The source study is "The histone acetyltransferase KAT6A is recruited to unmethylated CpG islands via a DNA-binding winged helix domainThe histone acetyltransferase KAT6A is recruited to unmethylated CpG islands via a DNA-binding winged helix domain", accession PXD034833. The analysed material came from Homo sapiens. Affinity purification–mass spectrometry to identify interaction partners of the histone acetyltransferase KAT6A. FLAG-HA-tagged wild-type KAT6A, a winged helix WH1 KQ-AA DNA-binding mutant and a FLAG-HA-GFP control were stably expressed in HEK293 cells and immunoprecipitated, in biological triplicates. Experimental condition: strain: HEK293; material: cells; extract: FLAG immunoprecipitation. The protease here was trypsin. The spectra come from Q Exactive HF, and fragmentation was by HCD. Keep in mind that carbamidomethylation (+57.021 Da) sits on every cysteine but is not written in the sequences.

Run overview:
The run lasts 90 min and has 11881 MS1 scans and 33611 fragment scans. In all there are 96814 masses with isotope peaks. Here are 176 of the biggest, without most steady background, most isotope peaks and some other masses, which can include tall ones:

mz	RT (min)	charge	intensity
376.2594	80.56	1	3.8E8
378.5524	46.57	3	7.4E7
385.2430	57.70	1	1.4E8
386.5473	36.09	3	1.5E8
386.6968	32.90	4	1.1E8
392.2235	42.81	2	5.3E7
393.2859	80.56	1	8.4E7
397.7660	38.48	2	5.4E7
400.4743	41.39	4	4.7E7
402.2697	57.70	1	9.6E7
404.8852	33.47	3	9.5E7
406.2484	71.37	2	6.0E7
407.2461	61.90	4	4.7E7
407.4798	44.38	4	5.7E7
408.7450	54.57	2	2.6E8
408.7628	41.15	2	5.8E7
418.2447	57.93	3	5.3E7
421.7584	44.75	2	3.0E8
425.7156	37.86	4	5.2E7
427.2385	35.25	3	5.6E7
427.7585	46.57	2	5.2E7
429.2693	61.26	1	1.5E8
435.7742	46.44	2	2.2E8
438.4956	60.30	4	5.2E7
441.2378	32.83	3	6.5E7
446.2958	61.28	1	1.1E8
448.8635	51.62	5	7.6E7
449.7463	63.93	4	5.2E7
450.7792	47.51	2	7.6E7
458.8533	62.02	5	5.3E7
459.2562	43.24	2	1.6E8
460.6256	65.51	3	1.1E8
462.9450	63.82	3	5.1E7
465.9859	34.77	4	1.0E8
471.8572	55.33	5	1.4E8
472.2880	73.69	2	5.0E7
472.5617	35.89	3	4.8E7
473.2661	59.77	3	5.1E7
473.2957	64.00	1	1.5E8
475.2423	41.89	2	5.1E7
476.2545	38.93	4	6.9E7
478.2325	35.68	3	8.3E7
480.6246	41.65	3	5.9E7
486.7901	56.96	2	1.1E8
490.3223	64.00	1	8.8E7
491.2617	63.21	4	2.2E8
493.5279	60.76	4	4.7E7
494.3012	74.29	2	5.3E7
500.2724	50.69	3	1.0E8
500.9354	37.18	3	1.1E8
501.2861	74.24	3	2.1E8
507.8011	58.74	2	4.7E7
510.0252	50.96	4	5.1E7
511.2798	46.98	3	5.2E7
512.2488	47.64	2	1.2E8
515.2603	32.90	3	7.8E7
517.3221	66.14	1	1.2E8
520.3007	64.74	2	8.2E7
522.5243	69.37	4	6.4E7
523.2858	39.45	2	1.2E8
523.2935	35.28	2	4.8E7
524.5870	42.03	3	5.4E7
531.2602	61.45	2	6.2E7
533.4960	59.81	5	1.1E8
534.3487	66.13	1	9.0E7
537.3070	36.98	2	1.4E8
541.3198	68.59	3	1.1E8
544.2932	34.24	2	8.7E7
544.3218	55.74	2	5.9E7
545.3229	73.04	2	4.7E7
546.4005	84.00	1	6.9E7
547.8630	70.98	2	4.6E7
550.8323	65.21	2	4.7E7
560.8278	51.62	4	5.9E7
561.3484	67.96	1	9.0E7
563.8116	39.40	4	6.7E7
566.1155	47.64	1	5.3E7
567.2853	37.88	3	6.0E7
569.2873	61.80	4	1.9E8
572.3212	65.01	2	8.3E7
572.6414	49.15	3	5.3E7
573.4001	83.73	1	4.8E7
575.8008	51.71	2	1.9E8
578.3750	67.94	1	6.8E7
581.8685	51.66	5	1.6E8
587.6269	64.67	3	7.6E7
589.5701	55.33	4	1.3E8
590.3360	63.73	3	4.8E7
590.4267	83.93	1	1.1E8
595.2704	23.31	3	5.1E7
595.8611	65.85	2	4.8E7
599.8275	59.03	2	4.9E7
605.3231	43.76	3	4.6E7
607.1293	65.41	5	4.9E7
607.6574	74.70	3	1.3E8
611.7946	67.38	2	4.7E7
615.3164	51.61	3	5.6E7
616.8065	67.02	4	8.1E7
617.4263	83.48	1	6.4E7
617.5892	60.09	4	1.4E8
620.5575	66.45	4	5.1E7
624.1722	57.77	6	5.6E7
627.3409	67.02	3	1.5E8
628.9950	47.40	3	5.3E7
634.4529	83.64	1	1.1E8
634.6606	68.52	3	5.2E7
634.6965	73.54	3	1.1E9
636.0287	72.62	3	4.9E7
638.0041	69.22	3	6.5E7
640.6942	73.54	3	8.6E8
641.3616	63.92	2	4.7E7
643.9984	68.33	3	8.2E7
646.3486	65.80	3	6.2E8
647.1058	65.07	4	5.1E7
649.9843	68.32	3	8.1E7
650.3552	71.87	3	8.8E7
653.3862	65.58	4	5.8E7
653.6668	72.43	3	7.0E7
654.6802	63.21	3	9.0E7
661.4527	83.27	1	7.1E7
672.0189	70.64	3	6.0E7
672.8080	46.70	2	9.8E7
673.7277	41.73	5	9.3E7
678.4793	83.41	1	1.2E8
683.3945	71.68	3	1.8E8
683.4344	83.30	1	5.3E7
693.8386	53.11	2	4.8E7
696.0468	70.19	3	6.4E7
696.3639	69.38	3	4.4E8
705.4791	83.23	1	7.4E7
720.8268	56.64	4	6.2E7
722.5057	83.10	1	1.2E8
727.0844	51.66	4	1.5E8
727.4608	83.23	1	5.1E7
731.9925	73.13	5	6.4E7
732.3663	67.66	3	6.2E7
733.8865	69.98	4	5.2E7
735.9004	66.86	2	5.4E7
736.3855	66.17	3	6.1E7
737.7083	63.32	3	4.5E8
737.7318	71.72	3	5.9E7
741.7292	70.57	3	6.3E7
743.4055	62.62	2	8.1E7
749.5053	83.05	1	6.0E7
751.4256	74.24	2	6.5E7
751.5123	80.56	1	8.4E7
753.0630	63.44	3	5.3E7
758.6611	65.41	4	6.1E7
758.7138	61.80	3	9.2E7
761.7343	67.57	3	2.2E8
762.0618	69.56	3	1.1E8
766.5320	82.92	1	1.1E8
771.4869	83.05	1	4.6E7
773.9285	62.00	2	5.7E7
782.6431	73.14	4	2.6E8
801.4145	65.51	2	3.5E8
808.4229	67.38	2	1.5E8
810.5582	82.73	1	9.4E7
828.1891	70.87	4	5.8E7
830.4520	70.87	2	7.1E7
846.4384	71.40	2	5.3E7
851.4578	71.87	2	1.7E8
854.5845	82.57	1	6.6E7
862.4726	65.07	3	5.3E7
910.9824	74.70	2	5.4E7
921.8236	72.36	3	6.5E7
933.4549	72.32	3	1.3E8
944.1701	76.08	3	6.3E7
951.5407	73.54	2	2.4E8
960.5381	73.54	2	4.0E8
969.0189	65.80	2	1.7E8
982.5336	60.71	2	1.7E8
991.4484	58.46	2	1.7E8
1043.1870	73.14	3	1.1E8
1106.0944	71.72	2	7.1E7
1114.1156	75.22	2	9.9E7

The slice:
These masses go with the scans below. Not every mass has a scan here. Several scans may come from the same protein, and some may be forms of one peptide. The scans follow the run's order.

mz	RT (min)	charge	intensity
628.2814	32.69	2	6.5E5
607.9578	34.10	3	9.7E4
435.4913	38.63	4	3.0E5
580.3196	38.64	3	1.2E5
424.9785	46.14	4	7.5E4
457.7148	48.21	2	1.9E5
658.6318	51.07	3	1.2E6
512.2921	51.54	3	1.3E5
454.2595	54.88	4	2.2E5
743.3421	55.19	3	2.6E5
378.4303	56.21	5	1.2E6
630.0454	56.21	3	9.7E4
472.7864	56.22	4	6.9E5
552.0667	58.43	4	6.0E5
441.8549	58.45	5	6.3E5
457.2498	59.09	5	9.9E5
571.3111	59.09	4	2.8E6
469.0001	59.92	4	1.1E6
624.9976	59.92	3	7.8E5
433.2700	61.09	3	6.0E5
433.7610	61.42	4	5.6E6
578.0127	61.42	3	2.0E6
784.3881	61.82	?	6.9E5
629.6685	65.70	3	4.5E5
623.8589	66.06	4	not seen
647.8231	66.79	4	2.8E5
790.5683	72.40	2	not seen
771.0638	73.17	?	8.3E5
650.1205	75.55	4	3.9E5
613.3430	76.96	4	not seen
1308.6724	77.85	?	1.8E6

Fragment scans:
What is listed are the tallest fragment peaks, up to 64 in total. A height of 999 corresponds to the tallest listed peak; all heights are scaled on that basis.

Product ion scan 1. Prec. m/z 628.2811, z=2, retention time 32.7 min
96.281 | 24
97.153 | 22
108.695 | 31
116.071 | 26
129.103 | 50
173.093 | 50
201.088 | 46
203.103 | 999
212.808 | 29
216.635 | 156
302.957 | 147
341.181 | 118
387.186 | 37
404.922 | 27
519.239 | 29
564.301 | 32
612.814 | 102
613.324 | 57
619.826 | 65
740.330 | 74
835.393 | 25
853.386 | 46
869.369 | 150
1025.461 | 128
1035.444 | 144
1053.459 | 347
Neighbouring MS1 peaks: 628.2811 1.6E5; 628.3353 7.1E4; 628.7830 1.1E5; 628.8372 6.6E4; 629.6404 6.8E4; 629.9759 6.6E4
Interpreted peaks:
mz,ion
203.103,y2 +PS
387.186,y4 +PS
201.088,b2 +AE
740.330,b8
869.369,b9 +E
1053.459,b11 +PS
519.239,y11-H2O++
1035.444,b11-H2O
173.093,a2
1025.461,a11
Candidate sequences:
  AEGPGRGDEPSPS	0.90
Protein: ATPase family AAA domain-containing protein 3A (ATAD3A, Q9NVI7)

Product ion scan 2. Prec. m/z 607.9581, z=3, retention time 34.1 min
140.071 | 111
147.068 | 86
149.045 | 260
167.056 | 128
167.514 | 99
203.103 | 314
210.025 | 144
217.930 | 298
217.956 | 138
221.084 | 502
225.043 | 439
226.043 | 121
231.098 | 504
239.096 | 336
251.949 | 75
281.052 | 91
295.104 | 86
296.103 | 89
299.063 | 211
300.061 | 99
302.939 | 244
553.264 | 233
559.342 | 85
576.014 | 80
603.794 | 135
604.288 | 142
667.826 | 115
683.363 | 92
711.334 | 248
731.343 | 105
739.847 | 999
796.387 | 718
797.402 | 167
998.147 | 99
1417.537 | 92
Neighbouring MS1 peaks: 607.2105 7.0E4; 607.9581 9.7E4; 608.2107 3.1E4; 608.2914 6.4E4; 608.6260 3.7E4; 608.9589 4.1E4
Interpreted peaks:
mz,ion
553.264,y10++
603.794,y11++ +T
667.826,y12++ +Q
711.334,y13++ +S
739.847,y14++ +G
796.387,y15++ +L
231.098,b2 +TE
731.343,y14-NH3++
203.103,a2
Candidate sequences:
  TELGSQTPESSRSEASR	0.90
Protein: KAT8 regulatory NSL complex subunit 2 (KANSL2, Q9H9L4)

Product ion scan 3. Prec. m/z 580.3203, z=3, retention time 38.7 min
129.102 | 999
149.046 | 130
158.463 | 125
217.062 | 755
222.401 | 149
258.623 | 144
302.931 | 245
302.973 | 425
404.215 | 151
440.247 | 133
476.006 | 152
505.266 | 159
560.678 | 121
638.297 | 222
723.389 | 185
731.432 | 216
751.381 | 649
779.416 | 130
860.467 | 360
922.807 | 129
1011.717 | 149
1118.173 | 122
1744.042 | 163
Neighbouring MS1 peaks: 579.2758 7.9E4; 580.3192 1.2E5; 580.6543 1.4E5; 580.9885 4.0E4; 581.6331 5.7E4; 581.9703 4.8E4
Interpreted peaks:
mz,ion
404.215,y3 +QEK
731.432,y6 +TLL
860.467,y7 +E
638.297,b6
751.381,b7 +L
440.247,b8++ +K
129.102,y1-H2O
723.389,b13-H2O++
Candidate sequences:
  GHRESALKETLLQEK	0.90
Protein: Bromodomain adjacent to zinc finger domain protein 1A (BAZ1A, Q9NRL2)

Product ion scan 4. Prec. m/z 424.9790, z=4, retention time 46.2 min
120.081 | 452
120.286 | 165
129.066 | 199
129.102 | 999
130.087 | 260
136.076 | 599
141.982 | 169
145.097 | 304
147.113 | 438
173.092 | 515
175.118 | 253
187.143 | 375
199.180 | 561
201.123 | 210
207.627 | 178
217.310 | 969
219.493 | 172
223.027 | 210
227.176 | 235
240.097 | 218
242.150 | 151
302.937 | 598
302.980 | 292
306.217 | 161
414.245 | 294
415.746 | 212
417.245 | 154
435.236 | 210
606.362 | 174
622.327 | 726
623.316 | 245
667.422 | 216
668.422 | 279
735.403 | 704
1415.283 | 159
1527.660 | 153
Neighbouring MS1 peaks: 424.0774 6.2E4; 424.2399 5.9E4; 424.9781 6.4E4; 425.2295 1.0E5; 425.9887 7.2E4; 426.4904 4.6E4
Interpreted peaks: none
Candidate sequences: no reliable match

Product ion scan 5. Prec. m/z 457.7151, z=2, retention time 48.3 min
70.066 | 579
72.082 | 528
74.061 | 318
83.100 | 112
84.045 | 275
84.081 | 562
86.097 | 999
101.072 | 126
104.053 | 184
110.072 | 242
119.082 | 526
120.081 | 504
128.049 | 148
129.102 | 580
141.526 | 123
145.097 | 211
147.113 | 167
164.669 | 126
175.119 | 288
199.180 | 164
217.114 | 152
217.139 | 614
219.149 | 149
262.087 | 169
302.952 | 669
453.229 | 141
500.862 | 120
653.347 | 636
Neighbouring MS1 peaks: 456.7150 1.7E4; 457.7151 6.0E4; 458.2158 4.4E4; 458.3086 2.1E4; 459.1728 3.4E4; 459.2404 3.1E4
Interpreted peaks: none
Candidate sequences: not identified

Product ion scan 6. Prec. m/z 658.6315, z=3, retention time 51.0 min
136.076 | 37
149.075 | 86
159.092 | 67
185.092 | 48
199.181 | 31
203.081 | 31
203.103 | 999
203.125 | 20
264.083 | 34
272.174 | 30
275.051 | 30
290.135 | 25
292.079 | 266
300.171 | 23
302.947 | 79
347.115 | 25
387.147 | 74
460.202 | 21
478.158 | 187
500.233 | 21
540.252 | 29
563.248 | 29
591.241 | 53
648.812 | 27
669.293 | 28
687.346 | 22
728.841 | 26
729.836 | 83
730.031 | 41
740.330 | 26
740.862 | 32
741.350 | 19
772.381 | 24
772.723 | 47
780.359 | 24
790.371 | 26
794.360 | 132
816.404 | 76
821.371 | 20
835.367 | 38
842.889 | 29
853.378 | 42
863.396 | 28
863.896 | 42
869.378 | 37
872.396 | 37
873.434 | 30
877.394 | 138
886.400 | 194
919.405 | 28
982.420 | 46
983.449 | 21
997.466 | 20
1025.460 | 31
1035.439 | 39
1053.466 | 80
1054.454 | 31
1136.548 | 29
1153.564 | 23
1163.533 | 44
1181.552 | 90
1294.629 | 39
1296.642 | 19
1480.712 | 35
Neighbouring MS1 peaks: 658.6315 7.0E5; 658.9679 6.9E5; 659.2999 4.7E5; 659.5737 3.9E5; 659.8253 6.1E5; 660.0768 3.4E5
Interpreted peaks:
mz,ion
203.103,y2 +PS
290.135,y3 +S
292.079,b2 +MC
478.158,b3 +W
591.241,b4 +L
790.371,b6 +KA
729.836,b13++
794.360,b14++ +E
842.889,b15++ +P
886.400,b16++ +S
185.092,y2-H2O
877.394,b16-H2O++
264.083,a2
563.248,a4
272.174,WL-CO internal
300.171,WL internal
347.115,CW internal
460.202,CWL internal
159.092,Imm-W
Candidate sequences:
  MCWLKAEGPGRGDEPSPS	0.99
Protein: ATPase family AAA domain-containing protein 3A (ATAD3A, Q9NVI7)

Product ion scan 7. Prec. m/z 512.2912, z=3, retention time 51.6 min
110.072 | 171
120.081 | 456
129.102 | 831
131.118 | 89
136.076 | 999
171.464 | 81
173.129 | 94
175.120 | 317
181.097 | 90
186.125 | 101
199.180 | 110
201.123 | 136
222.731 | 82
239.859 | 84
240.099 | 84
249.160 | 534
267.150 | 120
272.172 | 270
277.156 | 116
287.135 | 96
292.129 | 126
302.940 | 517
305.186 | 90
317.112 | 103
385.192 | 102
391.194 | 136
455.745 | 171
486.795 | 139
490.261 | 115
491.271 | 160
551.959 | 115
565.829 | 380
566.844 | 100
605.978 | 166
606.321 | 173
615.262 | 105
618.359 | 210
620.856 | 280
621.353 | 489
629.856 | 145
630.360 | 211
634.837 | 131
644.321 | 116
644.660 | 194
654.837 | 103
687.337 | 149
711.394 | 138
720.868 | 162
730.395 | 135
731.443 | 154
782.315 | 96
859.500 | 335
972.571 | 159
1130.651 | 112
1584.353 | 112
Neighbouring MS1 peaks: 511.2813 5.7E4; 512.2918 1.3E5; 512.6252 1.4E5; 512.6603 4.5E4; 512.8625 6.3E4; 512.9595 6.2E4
Interpreted peaks:
mz,ion
175.120,y1 +R
391.194,y3 +TD
490.261,y4 +V
618.359,y5 +K
731.443,y6 +I
859.500,y8 +GA
972.571,y9 +L
486.795,y9++
1130.651,y11 +GT
565.829,y11++
629.856,y12++ +Q
711.394,y13++ +Y
277.156,b2 +IY
620.856,y12-H2O++
621.353,y12-NH3++
249.160,a2
173.129,VT-CO internal
201.123,VT internal
287.135,QGT internal
292.129,YQ internal
136.076,Imm-Y
630.360,y12++ iso1
Candidate sequences:
  IYQGTLGAIKVTDR	0.99
Protein: Bromodomain adjacent to zinc finger domain protein 1A (BAZ1A, Q9NRL2)

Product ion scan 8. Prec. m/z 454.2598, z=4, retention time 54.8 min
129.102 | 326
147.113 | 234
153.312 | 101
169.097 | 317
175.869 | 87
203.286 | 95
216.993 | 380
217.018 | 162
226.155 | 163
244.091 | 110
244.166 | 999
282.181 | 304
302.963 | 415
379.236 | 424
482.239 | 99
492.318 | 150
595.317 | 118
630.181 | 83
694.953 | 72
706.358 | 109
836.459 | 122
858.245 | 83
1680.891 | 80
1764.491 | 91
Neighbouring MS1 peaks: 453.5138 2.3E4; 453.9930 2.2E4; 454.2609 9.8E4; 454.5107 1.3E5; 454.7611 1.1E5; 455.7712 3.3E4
Interpreted peaks:
mz,ion
147.113,y1 +K
244.166,y2 +P
169.097,b2 +PA
282.181,b3 +L
379.236,b4 +P
492.318,b5 +L
129.102,y1-H2O
226.155,y2-H2O
244.091,DQ internal
482.239,THKD internal
Candidate sequences:
  PALPLDQLQITHKDPK	0.90
Protein: Activating signal cointegrator 1 complex subunit 2 (ASCC2, Q9H1I8)

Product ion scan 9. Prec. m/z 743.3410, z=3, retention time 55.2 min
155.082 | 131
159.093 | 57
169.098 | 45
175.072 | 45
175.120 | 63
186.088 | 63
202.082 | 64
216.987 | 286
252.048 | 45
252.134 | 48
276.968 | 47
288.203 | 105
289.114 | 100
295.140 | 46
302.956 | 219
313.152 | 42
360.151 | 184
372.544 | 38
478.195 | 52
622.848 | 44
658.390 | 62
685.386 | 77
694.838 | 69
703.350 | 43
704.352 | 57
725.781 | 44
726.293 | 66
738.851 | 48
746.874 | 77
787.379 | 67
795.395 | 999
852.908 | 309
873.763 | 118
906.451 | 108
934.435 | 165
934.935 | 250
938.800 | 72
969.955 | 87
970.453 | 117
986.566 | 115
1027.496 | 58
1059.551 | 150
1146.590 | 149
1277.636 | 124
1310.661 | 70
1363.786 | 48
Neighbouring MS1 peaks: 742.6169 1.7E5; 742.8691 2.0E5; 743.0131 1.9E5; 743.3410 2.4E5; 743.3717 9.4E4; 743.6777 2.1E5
Interpreted peaks:
mz,ion
175.120,y1 +R
288.203,y2 +L
658.390,y5 +QLE
986.566,y8 +AEK
1146.590,y9 +C
1277.636,y10 +M
703.350,y11++ +Q
746.874,y12++ +S
795.395,y13++ +P
852.908,y14++ +D
934.435,y15++ +Y
969.955,y16++ +A
175.072,b2 +SS
289.114,b3 +N
360.151,b4 +A
694.838,y11-NH3++
186.088,NA internal
202.082,SN internal
295.140,PSQ-H2O internal
313.152,PSQ internal
934.935,y15++ iso1
970.453,y16++ iso1
Candidate sequences:
  SSNAYDPSQMCAEKQLELR picked at isotope +1	0.99
Protein: Bromodomain adjacent to zinc finger domain protein 1A (BAZ1A, Q9NRL2)

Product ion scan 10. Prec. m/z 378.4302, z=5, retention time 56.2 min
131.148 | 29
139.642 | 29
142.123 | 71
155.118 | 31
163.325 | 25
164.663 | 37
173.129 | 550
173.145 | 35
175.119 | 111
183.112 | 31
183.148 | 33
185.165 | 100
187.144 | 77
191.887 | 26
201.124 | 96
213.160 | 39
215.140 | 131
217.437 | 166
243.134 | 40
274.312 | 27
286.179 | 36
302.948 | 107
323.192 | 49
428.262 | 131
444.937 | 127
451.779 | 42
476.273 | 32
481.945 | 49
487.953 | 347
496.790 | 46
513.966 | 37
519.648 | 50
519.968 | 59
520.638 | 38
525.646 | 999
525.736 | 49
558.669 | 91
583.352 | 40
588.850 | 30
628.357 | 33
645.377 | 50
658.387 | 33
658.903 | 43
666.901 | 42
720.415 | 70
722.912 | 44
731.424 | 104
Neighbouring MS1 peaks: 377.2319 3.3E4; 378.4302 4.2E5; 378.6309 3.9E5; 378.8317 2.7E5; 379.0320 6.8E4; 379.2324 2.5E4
Interpreted peaks:
mz,ion
175.119,y1 +R
645.377,y5
323.192,y5++
428.262,y7++ +PI
496.790,y8++ +H
666.901,y11++ +ALR
444.937,y11+++
731.424,y12++ +E
487.953,y12+++
525.646,y13+++ +L
558.669,y14+++ +V
215.140,b2 +IT
628.357,y5-NH3
658.387,y11-NH3++
722.912,y12-NH3++
187.144,a2
173.129,TV-CO internal
183.112,TV-H2O internal
185.165,VL-CO internal
201.124,TV internal
213.160,VL internal
243.134,LE internal
Candidate sequences:
  ITVLEALRHPIQVSRR	0.99
Protein: ATPase family AAA domain-containing protein 3A (ATAD3A, Q9NVI7) (or a close relative)

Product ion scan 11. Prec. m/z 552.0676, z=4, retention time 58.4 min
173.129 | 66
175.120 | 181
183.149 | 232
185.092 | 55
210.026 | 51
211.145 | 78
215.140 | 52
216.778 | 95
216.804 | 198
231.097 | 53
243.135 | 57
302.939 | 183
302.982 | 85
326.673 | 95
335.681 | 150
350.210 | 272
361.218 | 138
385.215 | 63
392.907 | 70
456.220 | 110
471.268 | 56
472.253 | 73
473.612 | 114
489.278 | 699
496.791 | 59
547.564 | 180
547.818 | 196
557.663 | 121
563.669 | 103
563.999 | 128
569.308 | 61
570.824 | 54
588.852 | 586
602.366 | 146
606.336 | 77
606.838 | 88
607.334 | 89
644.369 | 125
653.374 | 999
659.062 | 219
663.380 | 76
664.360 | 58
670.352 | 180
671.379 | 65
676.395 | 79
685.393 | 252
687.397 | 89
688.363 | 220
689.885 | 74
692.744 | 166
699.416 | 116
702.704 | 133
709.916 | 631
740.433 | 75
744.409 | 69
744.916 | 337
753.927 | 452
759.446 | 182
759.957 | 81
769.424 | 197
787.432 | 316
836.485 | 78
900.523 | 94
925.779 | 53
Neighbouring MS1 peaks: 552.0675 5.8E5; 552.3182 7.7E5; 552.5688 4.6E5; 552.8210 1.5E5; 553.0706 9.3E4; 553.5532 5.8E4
Interpreted peaks:
mz,ion
175.120,y1 +R
361.218,y3 +VS
489.278,y4 +Q
602.366,y5 +I
699.416,y6 +P
350.210,y6++
836.485,y7 +H
496.791,y8++ +R
588.852,y10++ +AL
392.907,y10+++
653.374,y11++ +E
709.916,y12++ +L
473.612,y12+++
759.446,y13++ +V
659.062,y17+++
692.744,y18+++ +T
231.097,b2 +ET
688.363,b6
787.432,b7 +V
900.523,b8 +L
607.334,b11++ +EAL
685.393,b12++ +R
753.927,b13++ +H
471.268,y4-H2O
472.253,y4-NH3
644.369,y11-H2O++
456.220,b4-H2O
569.308,b5-H2O
670.352,b6-H2O
335.681,b6-H2O++
769.424,b7-H2O
385.215,b7-H2O++
676.395,b12-H2O++
744.916,b13-H2O++
547.564,precursor-H2O++++
547.818,precursor-NH3++++
183.149,PI-CO internal
211.145,PI internal
215.140,IT internal
243.135,LE internal
Candidate sequences:
  ETSRITVLEALRHPIQVSR	0.99
Protein: ATPase family AAA domain-containing protein 3A (ATAD3A, Q9NVI7) (or a close relative)

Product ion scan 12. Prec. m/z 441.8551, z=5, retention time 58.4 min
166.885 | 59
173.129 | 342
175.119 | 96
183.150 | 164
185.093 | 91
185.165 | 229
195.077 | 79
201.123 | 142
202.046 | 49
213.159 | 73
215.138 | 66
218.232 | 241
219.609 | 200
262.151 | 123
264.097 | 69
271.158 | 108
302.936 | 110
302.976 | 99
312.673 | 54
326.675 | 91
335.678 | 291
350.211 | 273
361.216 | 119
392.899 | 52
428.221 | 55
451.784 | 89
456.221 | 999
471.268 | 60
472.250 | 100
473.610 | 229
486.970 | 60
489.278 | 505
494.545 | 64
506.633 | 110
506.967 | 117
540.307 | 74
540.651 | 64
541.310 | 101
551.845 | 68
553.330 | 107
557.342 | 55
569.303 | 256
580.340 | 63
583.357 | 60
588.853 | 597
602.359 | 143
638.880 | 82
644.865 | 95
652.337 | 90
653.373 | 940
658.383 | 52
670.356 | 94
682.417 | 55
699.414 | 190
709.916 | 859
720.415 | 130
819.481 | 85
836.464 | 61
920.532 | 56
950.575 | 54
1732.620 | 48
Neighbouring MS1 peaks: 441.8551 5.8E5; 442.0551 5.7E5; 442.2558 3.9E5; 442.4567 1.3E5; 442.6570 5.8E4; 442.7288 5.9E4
Same neutral mass as scan 11, at another charge and at about the same time. Shared peaks include that scan's y5, y6, y6++, y10++, y10+++, y11++, y12++ and y12+++.
Interpreted peaks:
mz,ion
175.119,y1 +R
262.151,y2 +S
361.216,y3 +V
489.278,y4 +Q
602.359,y5 +I
699.414,y6 +P
350.211,y6++
836.464,y7 +H
553.330,y9++ +LR
588.853,y10++ +A
392.899,y10+++
653.373,y11++ +E
709.916,y12++ +L
473.610,y12+++
506.633,y13+++ +V
540.307,y14+++ +T
471.268,y4-H2O
472.250,y4-NH3
580.340,y10-NH3++
644.865,y11-NH3++
456.221,b4-H2O
569.303,b5-H2O
670.356,b6-H2O
335.678,b6-H2O++
173.129,TV-CO internal
185.165,VL-CO internal
201.123,TV internal
213.159,VL internal
215.138,IT internal
506.967,y13+++ iso1
Candidate sequences:
  ETSRITVLEALRHPIQVSR	0.99
Protein: ATPase family AAA domain-containing protein 3A (ATAD3A, Q9NVI7) (or a close relative)

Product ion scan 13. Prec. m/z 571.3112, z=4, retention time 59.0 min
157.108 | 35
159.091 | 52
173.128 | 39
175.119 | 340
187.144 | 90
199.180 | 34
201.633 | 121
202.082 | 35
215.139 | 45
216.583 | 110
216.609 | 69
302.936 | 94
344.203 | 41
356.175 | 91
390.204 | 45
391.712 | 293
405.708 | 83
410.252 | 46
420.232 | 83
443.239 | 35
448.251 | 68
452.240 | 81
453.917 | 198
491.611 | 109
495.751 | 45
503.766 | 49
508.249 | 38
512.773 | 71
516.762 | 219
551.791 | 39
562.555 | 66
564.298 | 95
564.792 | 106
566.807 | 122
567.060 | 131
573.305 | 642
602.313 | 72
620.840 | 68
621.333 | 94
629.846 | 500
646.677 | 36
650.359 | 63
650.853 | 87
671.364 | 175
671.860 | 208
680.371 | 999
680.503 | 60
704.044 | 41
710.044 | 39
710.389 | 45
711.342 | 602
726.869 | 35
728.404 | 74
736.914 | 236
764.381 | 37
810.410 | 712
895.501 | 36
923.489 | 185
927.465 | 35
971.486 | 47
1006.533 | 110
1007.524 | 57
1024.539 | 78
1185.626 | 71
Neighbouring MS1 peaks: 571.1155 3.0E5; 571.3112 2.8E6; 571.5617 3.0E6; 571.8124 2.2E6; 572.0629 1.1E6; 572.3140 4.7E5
Interpreted peaks:
mz,ion
175.119,y1 +R
201.633,y3++ +AR
344.203,y5++ +RE
452.240,y7++ +SE
516.762,y8++ +E
573.305,y9++ +L
629.846,y10++ +L
420.232,y10+++
680.371,y11++ +T
453.917,y11+++
736.914,y12++ +L
491.611,y12+++
710.044,y18+++
410.252,b4
711.342,b7 +EGD
356.175,b7++
810.410,b8 +V
405.708,b8++
923.489,b9 +L
1024.539,b10 +T
512.773,b10++
157.108,y1-H2O
443.239,y7-H2O++
508.249,y8-NH3++
564.298,y9-H2O++
564.792,y9-NH3++
620.840,y10-H2O++
621.333,y10-NH3++
671.364,y11-H2O++
671.860,y11-NH3++
728.404,y12-NH3++
1006.533,b10-H2O
1007.524,b10-NH3
503.766,b10-H2O++
895.501,a9
566.807,precursor-H2O++++
567.060,precursor-NH3++++
187.144,LT-CO internal
215.139,LT internal
Candidate sequences:
  GPVREGDVLTLLESEREARR	0.99
Protein: Small ribosomal subunit protein eS28 (RPS28, P62857)

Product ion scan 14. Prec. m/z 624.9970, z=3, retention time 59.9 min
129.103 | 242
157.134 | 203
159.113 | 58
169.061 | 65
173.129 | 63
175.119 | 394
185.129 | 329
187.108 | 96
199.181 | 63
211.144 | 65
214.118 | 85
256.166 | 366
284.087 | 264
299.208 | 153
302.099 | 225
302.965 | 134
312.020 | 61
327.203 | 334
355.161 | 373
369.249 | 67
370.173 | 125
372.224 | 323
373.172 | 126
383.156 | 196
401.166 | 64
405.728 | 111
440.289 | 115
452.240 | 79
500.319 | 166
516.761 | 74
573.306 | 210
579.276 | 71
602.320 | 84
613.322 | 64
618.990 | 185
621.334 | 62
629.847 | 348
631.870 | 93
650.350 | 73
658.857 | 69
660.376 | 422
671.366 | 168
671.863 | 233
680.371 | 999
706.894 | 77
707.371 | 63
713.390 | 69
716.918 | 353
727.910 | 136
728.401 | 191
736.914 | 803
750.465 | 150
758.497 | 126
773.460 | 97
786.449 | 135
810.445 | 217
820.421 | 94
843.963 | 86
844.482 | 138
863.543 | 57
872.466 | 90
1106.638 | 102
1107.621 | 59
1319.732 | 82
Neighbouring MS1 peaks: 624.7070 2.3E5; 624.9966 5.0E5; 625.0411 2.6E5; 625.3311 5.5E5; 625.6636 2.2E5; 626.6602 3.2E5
Compared with scan 13, this peptide measures about 409.25 Da lighter. Shared peaks include scan 13's y1, y7++, y8++, y9++, y10++, y11++ and y12++. Moved by the same mass: scan 13's b7 to 302.099 (b3 here), b8 to 401.166 (b4 here).
Interpreted peaks:
mz,ion
175.119,y1 +R
452.240,y7++
516.761,y8++ +E
573.306,y9++ +L
629.847,y10++ +L
680.371,y11++ +T
736.914,y12++ +L
786.449,y13++ +V
843.963,y14++ +D
872.466,y15++ +G
302.099,b3 +EGD
401.166,b4 +V
621.334,y10-NH3++
671.366,y11-H2O++
671.863,y11-NH3++
727.910,y12-H2O++
728.401,y12-NH3++
169.061,b2-H2O
284.087,b3-H2O
383.156,b4-H2O
373.172,a4
618.990,precursor-H2O+++
Candidate sequences:
  EGDVLTLLESEREARR	0.99
Protein: Small ribosomal subunit protein eS28 (RPS28, P62857)
Apparently also in the isolation window: LAAAILGGVDQIHIKPGAK (3+, m/z 624.71): b2 185.129, b3 256.166, b4 327.203, y4 372.224, b5 440.289, y5 500.319, y7 750.465, y8 863.543, y10 1106.638

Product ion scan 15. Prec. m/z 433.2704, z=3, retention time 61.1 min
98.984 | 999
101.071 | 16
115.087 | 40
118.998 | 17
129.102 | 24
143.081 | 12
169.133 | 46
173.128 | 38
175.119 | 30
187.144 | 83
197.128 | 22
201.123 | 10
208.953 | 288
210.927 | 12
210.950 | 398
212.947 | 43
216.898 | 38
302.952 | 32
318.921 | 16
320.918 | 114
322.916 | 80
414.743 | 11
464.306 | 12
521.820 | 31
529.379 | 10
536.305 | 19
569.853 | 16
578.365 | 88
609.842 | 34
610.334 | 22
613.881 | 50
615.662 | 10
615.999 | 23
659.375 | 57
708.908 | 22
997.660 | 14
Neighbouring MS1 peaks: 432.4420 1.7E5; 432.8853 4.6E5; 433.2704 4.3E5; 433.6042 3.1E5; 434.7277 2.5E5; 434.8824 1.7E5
Interpreted peaks:
mz,ion
175.119,y1 +R
529.379,y4 +KLL
464.306,y7++ +RLE
521.820,y8++ +D
578.365,y9++ +L
613.881,y10++ +A
143.081,b2 +AA
569.853,y9-NH3++
115.087,a2
Candidate sequences:
  AALDRLEKLLR	0.90
Protein: BRCA1-associated RING domain protein 1 (BARD1, Q99728)

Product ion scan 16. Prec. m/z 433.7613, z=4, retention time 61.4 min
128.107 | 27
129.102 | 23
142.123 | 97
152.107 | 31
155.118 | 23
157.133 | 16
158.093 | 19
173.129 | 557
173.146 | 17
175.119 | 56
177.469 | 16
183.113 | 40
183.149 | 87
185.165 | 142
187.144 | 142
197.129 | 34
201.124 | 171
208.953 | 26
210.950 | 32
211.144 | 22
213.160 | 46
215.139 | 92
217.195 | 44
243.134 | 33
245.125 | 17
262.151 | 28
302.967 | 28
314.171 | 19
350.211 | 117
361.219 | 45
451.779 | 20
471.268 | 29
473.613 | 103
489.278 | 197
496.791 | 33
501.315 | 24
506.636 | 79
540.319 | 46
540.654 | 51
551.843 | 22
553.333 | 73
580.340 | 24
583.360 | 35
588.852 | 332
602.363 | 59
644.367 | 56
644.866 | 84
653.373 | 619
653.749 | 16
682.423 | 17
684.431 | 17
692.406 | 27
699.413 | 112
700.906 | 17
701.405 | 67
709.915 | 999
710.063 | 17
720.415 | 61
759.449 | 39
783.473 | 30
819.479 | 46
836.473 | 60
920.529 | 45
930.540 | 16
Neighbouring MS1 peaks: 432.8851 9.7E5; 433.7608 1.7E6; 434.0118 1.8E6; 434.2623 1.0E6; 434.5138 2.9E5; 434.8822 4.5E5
Compared with scan 10, the neutral mass is about 156.10 Da lighter. The peaks in common include that scan's b2 and y1. Moved by the same mass, divided by the ion's charge: that scan's y5 to 489.278 (y4 here), y7++ to 350.211 (y6++ here), y11++ to 588.852 (y10++ here), y12++ to 653.373 (y11++ here), y13+++ to 473.613 (y12+++ here).
Interpreted peaks:
mz,ion
175.119,y1 +R
262.151,y2 +S
361.219,y3 +V
489.278,y4 +Q
602.363,y5 +I
699.413,y6 +P
350.211,y6++
836.473,y7 +H
496.791,y8++ +R
553.333,y9++ +L
588.852,y10++ +A
653.373,y11++ +E
709.915,y12++ +L
473.613,y12+++
759.449,y13++ +V
506.636,y13+++
540.319,y14+++ +T
215.139,b2 +IT
158.093,y1-NH3
245.125,y2-NH3
471.268,y4-H2O
580.340,y10-NH3++
644.367,y11-H2O++
644.866,y11-NH3++
700.906,y12-H2O++
701.405,y12-NH3++
197.129,b2-H2O
187.144,a2
173.129,TV-CO internal
183.113,TV-H2O internal
183.149,PI-CO internal
185.165,VL-CO internal
201.124,TV internal
211.144,PI internal
213.160,VL internal
243.134,LE internal
314.171,LEA internal
540.654,y14+++ iso1
Candidate sequences:
  ITVLEALRHPIQVSR	0.99
Protein: ATPase family AAA domain-containing protein 3A (ATAD3A, Q9NVI7) (or a close relative)

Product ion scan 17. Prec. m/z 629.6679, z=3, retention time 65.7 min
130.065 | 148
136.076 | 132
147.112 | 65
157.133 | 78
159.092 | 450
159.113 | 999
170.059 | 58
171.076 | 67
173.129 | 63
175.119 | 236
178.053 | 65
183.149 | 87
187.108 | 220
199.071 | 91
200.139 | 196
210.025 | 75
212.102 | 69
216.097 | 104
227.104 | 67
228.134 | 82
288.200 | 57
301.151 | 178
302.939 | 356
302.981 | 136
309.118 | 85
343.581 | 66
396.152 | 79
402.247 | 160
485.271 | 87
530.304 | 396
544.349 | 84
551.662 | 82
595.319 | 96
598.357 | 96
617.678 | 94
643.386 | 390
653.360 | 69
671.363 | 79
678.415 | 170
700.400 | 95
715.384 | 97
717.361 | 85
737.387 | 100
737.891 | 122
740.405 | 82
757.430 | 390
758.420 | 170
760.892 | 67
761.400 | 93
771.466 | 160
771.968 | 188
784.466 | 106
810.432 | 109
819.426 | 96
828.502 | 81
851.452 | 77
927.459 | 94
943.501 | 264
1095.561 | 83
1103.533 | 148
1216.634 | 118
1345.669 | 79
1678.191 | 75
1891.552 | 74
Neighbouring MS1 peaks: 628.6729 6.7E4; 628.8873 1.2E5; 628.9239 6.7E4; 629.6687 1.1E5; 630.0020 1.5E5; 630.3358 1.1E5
Interpreted peaks:
mz,ion
175.119,y1 +R
288.200,y2 +I
402.247,y3 +N
530.304,y4 +Q
643.386,y5 +L
757.430,y6 +N
943.501,y7 +W
1103.533,y8 +C
1216.634,y9 +I
1345.669,y10 +E
737.387,y11++ +K
187.108,b2 +SV
301.151,b3 +N
671.363,b6 +IKE
784.466,b7 +I
740.405,y6-NH3
653.360,b6-H2O
927.459,b8-NH3
159.113,a2
200.139,NI-CO internal
228.134,NI internal
485.271,NIKE internal
159.092,Imm-W
737.891,y11++ iso1
Candidate sequences:
  SVNIKEICWNLQNIR	0.99
Protein: Serrate RNA effector molecule homolog (SRRT, Q9BXP5)

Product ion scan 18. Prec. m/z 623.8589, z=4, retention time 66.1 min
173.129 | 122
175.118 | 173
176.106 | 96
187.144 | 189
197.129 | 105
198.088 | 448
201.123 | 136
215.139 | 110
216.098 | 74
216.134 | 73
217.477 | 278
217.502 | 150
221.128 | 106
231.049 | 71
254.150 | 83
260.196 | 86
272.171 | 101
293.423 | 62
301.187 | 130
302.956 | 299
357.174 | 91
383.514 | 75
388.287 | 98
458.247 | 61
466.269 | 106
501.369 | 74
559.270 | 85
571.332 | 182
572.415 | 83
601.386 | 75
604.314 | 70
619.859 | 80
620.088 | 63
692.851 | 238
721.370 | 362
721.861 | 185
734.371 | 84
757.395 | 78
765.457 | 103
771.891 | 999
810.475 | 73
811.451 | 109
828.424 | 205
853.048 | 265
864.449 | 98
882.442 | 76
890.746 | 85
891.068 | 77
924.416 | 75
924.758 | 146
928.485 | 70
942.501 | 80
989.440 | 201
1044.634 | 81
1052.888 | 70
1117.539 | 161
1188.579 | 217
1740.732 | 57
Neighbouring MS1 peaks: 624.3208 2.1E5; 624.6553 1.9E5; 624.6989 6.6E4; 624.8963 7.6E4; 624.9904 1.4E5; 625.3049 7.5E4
Interpreted peaks:
mz,ion
260.196,y2 +LK
388.287,y3 +K
501.369,y4 +L
572.415,y5 +A
1044.634,y9
216.134,b2 +SK
466.269,b4 +HL
604.314,b10++
Candidate sequences:
  SKHLQEQLNELKTEIEALKLK	0.90
Protein: Merlin (NF2, P35240)

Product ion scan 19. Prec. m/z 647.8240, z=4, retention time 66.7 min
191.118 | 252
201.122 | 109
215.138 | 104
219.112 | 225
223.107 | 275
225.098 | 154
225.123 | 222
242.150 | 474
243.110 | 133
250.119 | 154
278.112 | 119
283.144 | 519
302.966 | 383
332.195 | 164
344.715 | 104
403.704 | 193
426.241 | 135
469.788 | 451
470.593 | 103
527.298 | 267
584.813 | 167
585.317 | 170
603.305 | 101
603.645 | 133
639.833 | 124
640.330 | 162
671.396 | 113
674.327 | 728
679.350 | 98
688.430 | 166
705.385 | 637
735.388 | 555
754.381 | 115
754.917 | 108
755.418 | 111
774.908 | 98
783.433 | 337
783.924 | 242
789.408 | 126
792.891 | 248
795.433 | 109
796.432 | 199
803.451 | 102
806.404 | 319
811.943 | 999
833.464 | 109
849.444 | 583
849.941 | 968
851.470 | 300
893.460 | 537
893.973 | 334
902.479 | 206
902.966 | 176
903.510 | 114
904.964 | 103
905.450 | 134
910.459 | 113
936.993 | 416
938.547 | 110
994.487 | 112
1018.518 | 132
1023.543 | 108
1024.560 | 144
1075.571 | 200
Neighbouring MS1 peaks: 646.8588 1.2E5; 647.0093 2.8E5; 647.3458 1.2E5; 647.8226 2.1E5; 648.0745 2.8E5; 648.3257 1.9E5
Interpreted peaks:
mz,ion
688.430,y5
344.715,y5++
469.788,y7++ +HI
527.298,y8++ +D
584.813,y9++ +D
705.385,y11++ +IQ
470.593,y11+++
754.917,y12++ +V
783.433,y13++ +G
811.943,y14++ +G
893.460,y15++ +Y
936.993,y16++ +S
1018.518,y17++ +Y
679.350,y17+++
671.396,y5-NH3
639.833,y10-H2O++
640.330,y10-NH3++
774.908,y13-NH3++
283.144,a2
278.112,YGG internal
585.317,y9++ iso1
755.418,y12++ iso1
Candidate sequences:
  YFQNYSYGGVIQDDHIPFLRR	0.99
Protein: Glutaminyl-peptide cyclotransferase (QPCT, Q16769)

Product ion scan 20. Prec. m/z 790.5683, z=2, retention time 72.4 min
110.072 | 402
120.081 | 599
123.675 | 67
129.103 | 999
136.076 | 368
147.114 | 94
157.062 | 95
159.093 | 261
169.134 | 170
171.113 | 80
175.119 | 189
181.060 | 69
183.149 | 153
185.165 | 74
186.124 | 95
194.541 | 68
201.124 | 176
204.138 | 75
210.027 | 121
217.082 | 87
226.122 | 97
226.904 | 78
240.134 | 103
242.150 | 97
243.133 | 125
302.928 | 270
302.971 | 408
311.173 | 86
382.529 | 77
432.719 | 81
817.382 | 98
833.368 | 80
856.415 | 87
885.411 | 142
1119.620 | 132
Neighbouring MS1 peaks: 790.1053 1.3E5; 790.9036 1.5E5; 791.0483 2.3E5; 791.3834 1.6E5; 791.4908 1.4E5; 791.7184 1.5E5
Interpreted peaks: none
Candidate sequences: no confident match

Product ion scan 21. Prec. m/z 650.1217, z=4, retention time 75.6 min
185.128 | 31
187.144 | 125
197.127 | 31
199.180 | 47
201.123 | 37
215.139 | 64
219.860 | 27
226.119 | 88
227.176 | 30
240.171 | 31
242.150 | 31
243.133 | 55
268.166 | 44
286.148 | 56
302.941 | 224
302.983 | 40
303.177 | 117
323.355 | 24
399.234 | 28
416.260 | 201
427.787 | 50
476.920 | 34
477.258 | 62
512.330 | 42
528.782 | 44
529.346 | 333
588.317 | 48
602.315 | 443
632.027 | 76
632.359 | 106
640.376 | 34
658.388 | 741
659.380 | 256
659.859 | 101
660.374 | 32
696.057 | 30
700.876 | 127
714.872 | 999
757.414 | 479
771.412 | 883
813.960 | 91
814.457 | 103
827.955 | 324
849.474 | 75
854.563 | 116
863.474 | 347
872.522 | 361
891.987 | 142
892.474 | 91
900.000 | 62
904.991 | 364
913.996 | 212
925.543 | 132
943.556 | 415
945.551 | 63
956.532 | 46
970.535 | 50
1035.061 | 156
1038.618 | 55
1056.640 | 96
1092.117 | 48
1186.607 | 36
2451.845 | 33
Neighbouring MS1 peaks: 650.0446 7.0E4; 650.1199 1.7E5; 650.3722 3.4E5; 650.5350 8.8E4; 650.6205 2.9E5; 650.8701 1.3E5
Interpreted peaks:
mz,ion
303.177,y2 +QR
416.260,y3 +L
529.346,y4 +L
658.388,y5 +E
872.522,y7 +TI
943.556,y8 +A
1056.640,y9 +L
528.782,b8++
602.315,b9++ +F
714.872,b11++ +PQ
476.920,b11+++
771.412,b12++ +I
827.955,b13++ +L
863.474,b14++ +A
913.996,b15++ +T
970.535,b16++ +I
1035.061,b17++ +E
286.148,y2-NH3
399.234,y3-NH3
640.376,y5-H2O
925.543,y8-H2O
1186.607,b9-NH3
904.991,b15-H2O++
185.128,LA internal
187.144,TI-CO internal
197.127,TI-H2O internal
199.180,IL-CO internal
215.139,TI internal
226.119,PQ internal
227.176,IL internal
242.150,QI internal
243.133,IE internal
Candidate sequences:
  FQREERPLFPQILATIELLQR	0.99
Protein: Serine/threonine-protein kinase A-Raf (ARAF, P10398)

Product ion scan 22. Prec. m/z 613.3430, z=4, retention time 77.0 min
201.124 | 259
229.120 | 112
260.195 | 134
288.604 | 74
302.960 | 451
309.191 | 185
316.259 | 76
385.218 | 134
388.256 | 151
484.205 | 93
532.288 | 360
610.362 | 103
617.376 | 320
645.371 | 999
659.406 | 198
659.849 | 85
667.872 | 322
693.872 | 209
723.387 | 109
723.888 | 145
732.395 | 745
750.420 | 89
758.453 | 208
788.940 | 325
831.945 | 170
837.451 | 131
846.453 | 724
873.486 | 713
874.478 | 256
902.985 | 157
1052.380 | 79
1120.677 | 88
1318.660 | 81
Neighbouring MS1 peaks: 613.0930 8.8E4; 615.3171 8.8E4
Interpreted peaks:
mz,ion
260.195,y2 +IK
388.256,y4 +GA
659.406,y7 +GTL
610.362,y11++
667.872,y12++ +D
732.395,y13++ +E
788.940,y14++ +I
846.453,y15++ +D
902.985,y16++ +L
385.218,b3 +LRD
532.288,b4 +F
645.371,b5 +L
758.453,b6 +L
873.486,b7 +D
693.872,b11++
750.420,b12++ +I
831.945,b13++ +Y
723.387,y13-H2O++
723.888,y13-NH3++
837.451,y15-H2O++
617.376,a5
201.124,LD-CO internal
229.120,LD internal
Candidate sequences:
  LRDFLLDIEDRIYQGTLGAIK picked at isotope +1	0.99
Protein: Bromodomain adjacent to zinc finger domain protein 1A (BAZ1A, Q9NRL2)

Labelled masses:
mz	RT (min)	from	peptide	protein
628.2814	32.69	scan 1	AEGPGRGDEPSPS	ATAD3A
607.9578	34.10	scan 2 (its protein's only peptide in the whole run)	TELGSQTPESSRSEASR	KANSL2 (rests on one peptide)
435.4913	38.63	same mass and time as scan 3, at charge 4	GHRESALKETLLQEK	BAZ1A
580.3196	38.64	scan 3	GHRESALKETLLQEK	BAZ1A
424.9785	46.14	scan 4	not assigned	-
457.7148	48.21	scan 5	not assigned	-
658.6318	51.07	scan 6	MCWLKAEGPGRGDEPSPS	ATAD3A
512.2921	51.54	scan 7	IYQGTLGAIKVTDR	BAZ1A
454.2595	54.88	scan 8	PALPLDQLQITHKDPK	ASCC2
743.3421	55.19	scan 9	SSNAYDPSQMCAEKQLELR picked at isotope +1	BAZ1A
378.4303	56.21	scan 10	ITVLEALRHPIQVSRR	ATAD3A (or a close relative)
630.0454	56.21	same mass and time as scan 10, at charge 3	ITVLEALRHPIQVSRR	ATAD3A (or a close relative)
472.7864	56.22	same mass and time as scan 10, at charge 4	ITVLEALRHPIQVSRR	ATAD3A (or a close relative)
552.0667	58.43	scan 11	ETSRITVLEALRHPIQVSR	ATAD3A (or a close relative)
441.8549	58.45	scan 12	ETSRITVLEALRHPIQVSR	ATAD3A (or a close relative)
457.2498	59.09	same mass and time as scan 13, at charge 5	GPVREGDVLTLLESEREARR	RPS28
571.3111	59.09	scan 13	GPVREGDVLTLLESEREARR	RPS28
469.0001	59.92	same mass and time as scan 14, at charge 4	EGDVLTLLESEREARR	RPS28
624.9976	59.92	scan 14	EGDVLTLLESEREARR	RPS28
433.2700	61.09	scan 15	AALDRLEKLLR	BARD1
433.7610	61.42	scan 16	ITVLEALRHPIQVSR	ATAD3A (or a close relative)
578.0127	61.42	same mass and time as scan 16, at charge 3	ITVLEALRHPIQVSR	ATAD3A (or a close relative)
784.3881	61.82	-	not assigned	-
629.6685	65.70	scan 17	SVNIKEICWNLQNIR	SRRT
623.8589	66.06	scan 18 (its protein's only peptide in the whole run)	SKHLQEQLNELKTEIEALKLK	NF2 (rests on one peptide)
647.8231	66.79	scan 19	YFQNYSYGGVIQDDHIPFLRR	QPCT
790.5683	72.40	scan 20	not assigned	-
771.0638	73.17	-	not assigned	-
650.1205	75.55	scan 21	FQREERPLFPQILATIELLQR	ARAF
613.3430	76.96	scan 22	LRDFLLDIEDRIYQGTLGAIK picked at isotope +1	BAZ1A
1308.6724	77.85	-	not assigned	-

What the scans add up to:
- Scans 1, 6, 10, 11, 12 and 16: 5 peptides of ATPase family AAA domain-containing protein 3A (ATAD3A, Q9NVI7). These scans cover residues 287-306 and 569-586 of its 586 residues. 3 of the peptides could also come from a close relative.
- Scans 3, 7, 9 and 22: 4 peptides of Bromodomain adjacent to zinc finger domain protein 1A (BAZ1A, Q9NRL2). These scans cover residues 912-926 and 960-1003 of its 1556 residues.
- Scans 13 and 14: 2 peptides of Small ribosomal subunit protein eS28 (RPS28, P62857). These scans cover residues 48-67 of its 69 residues.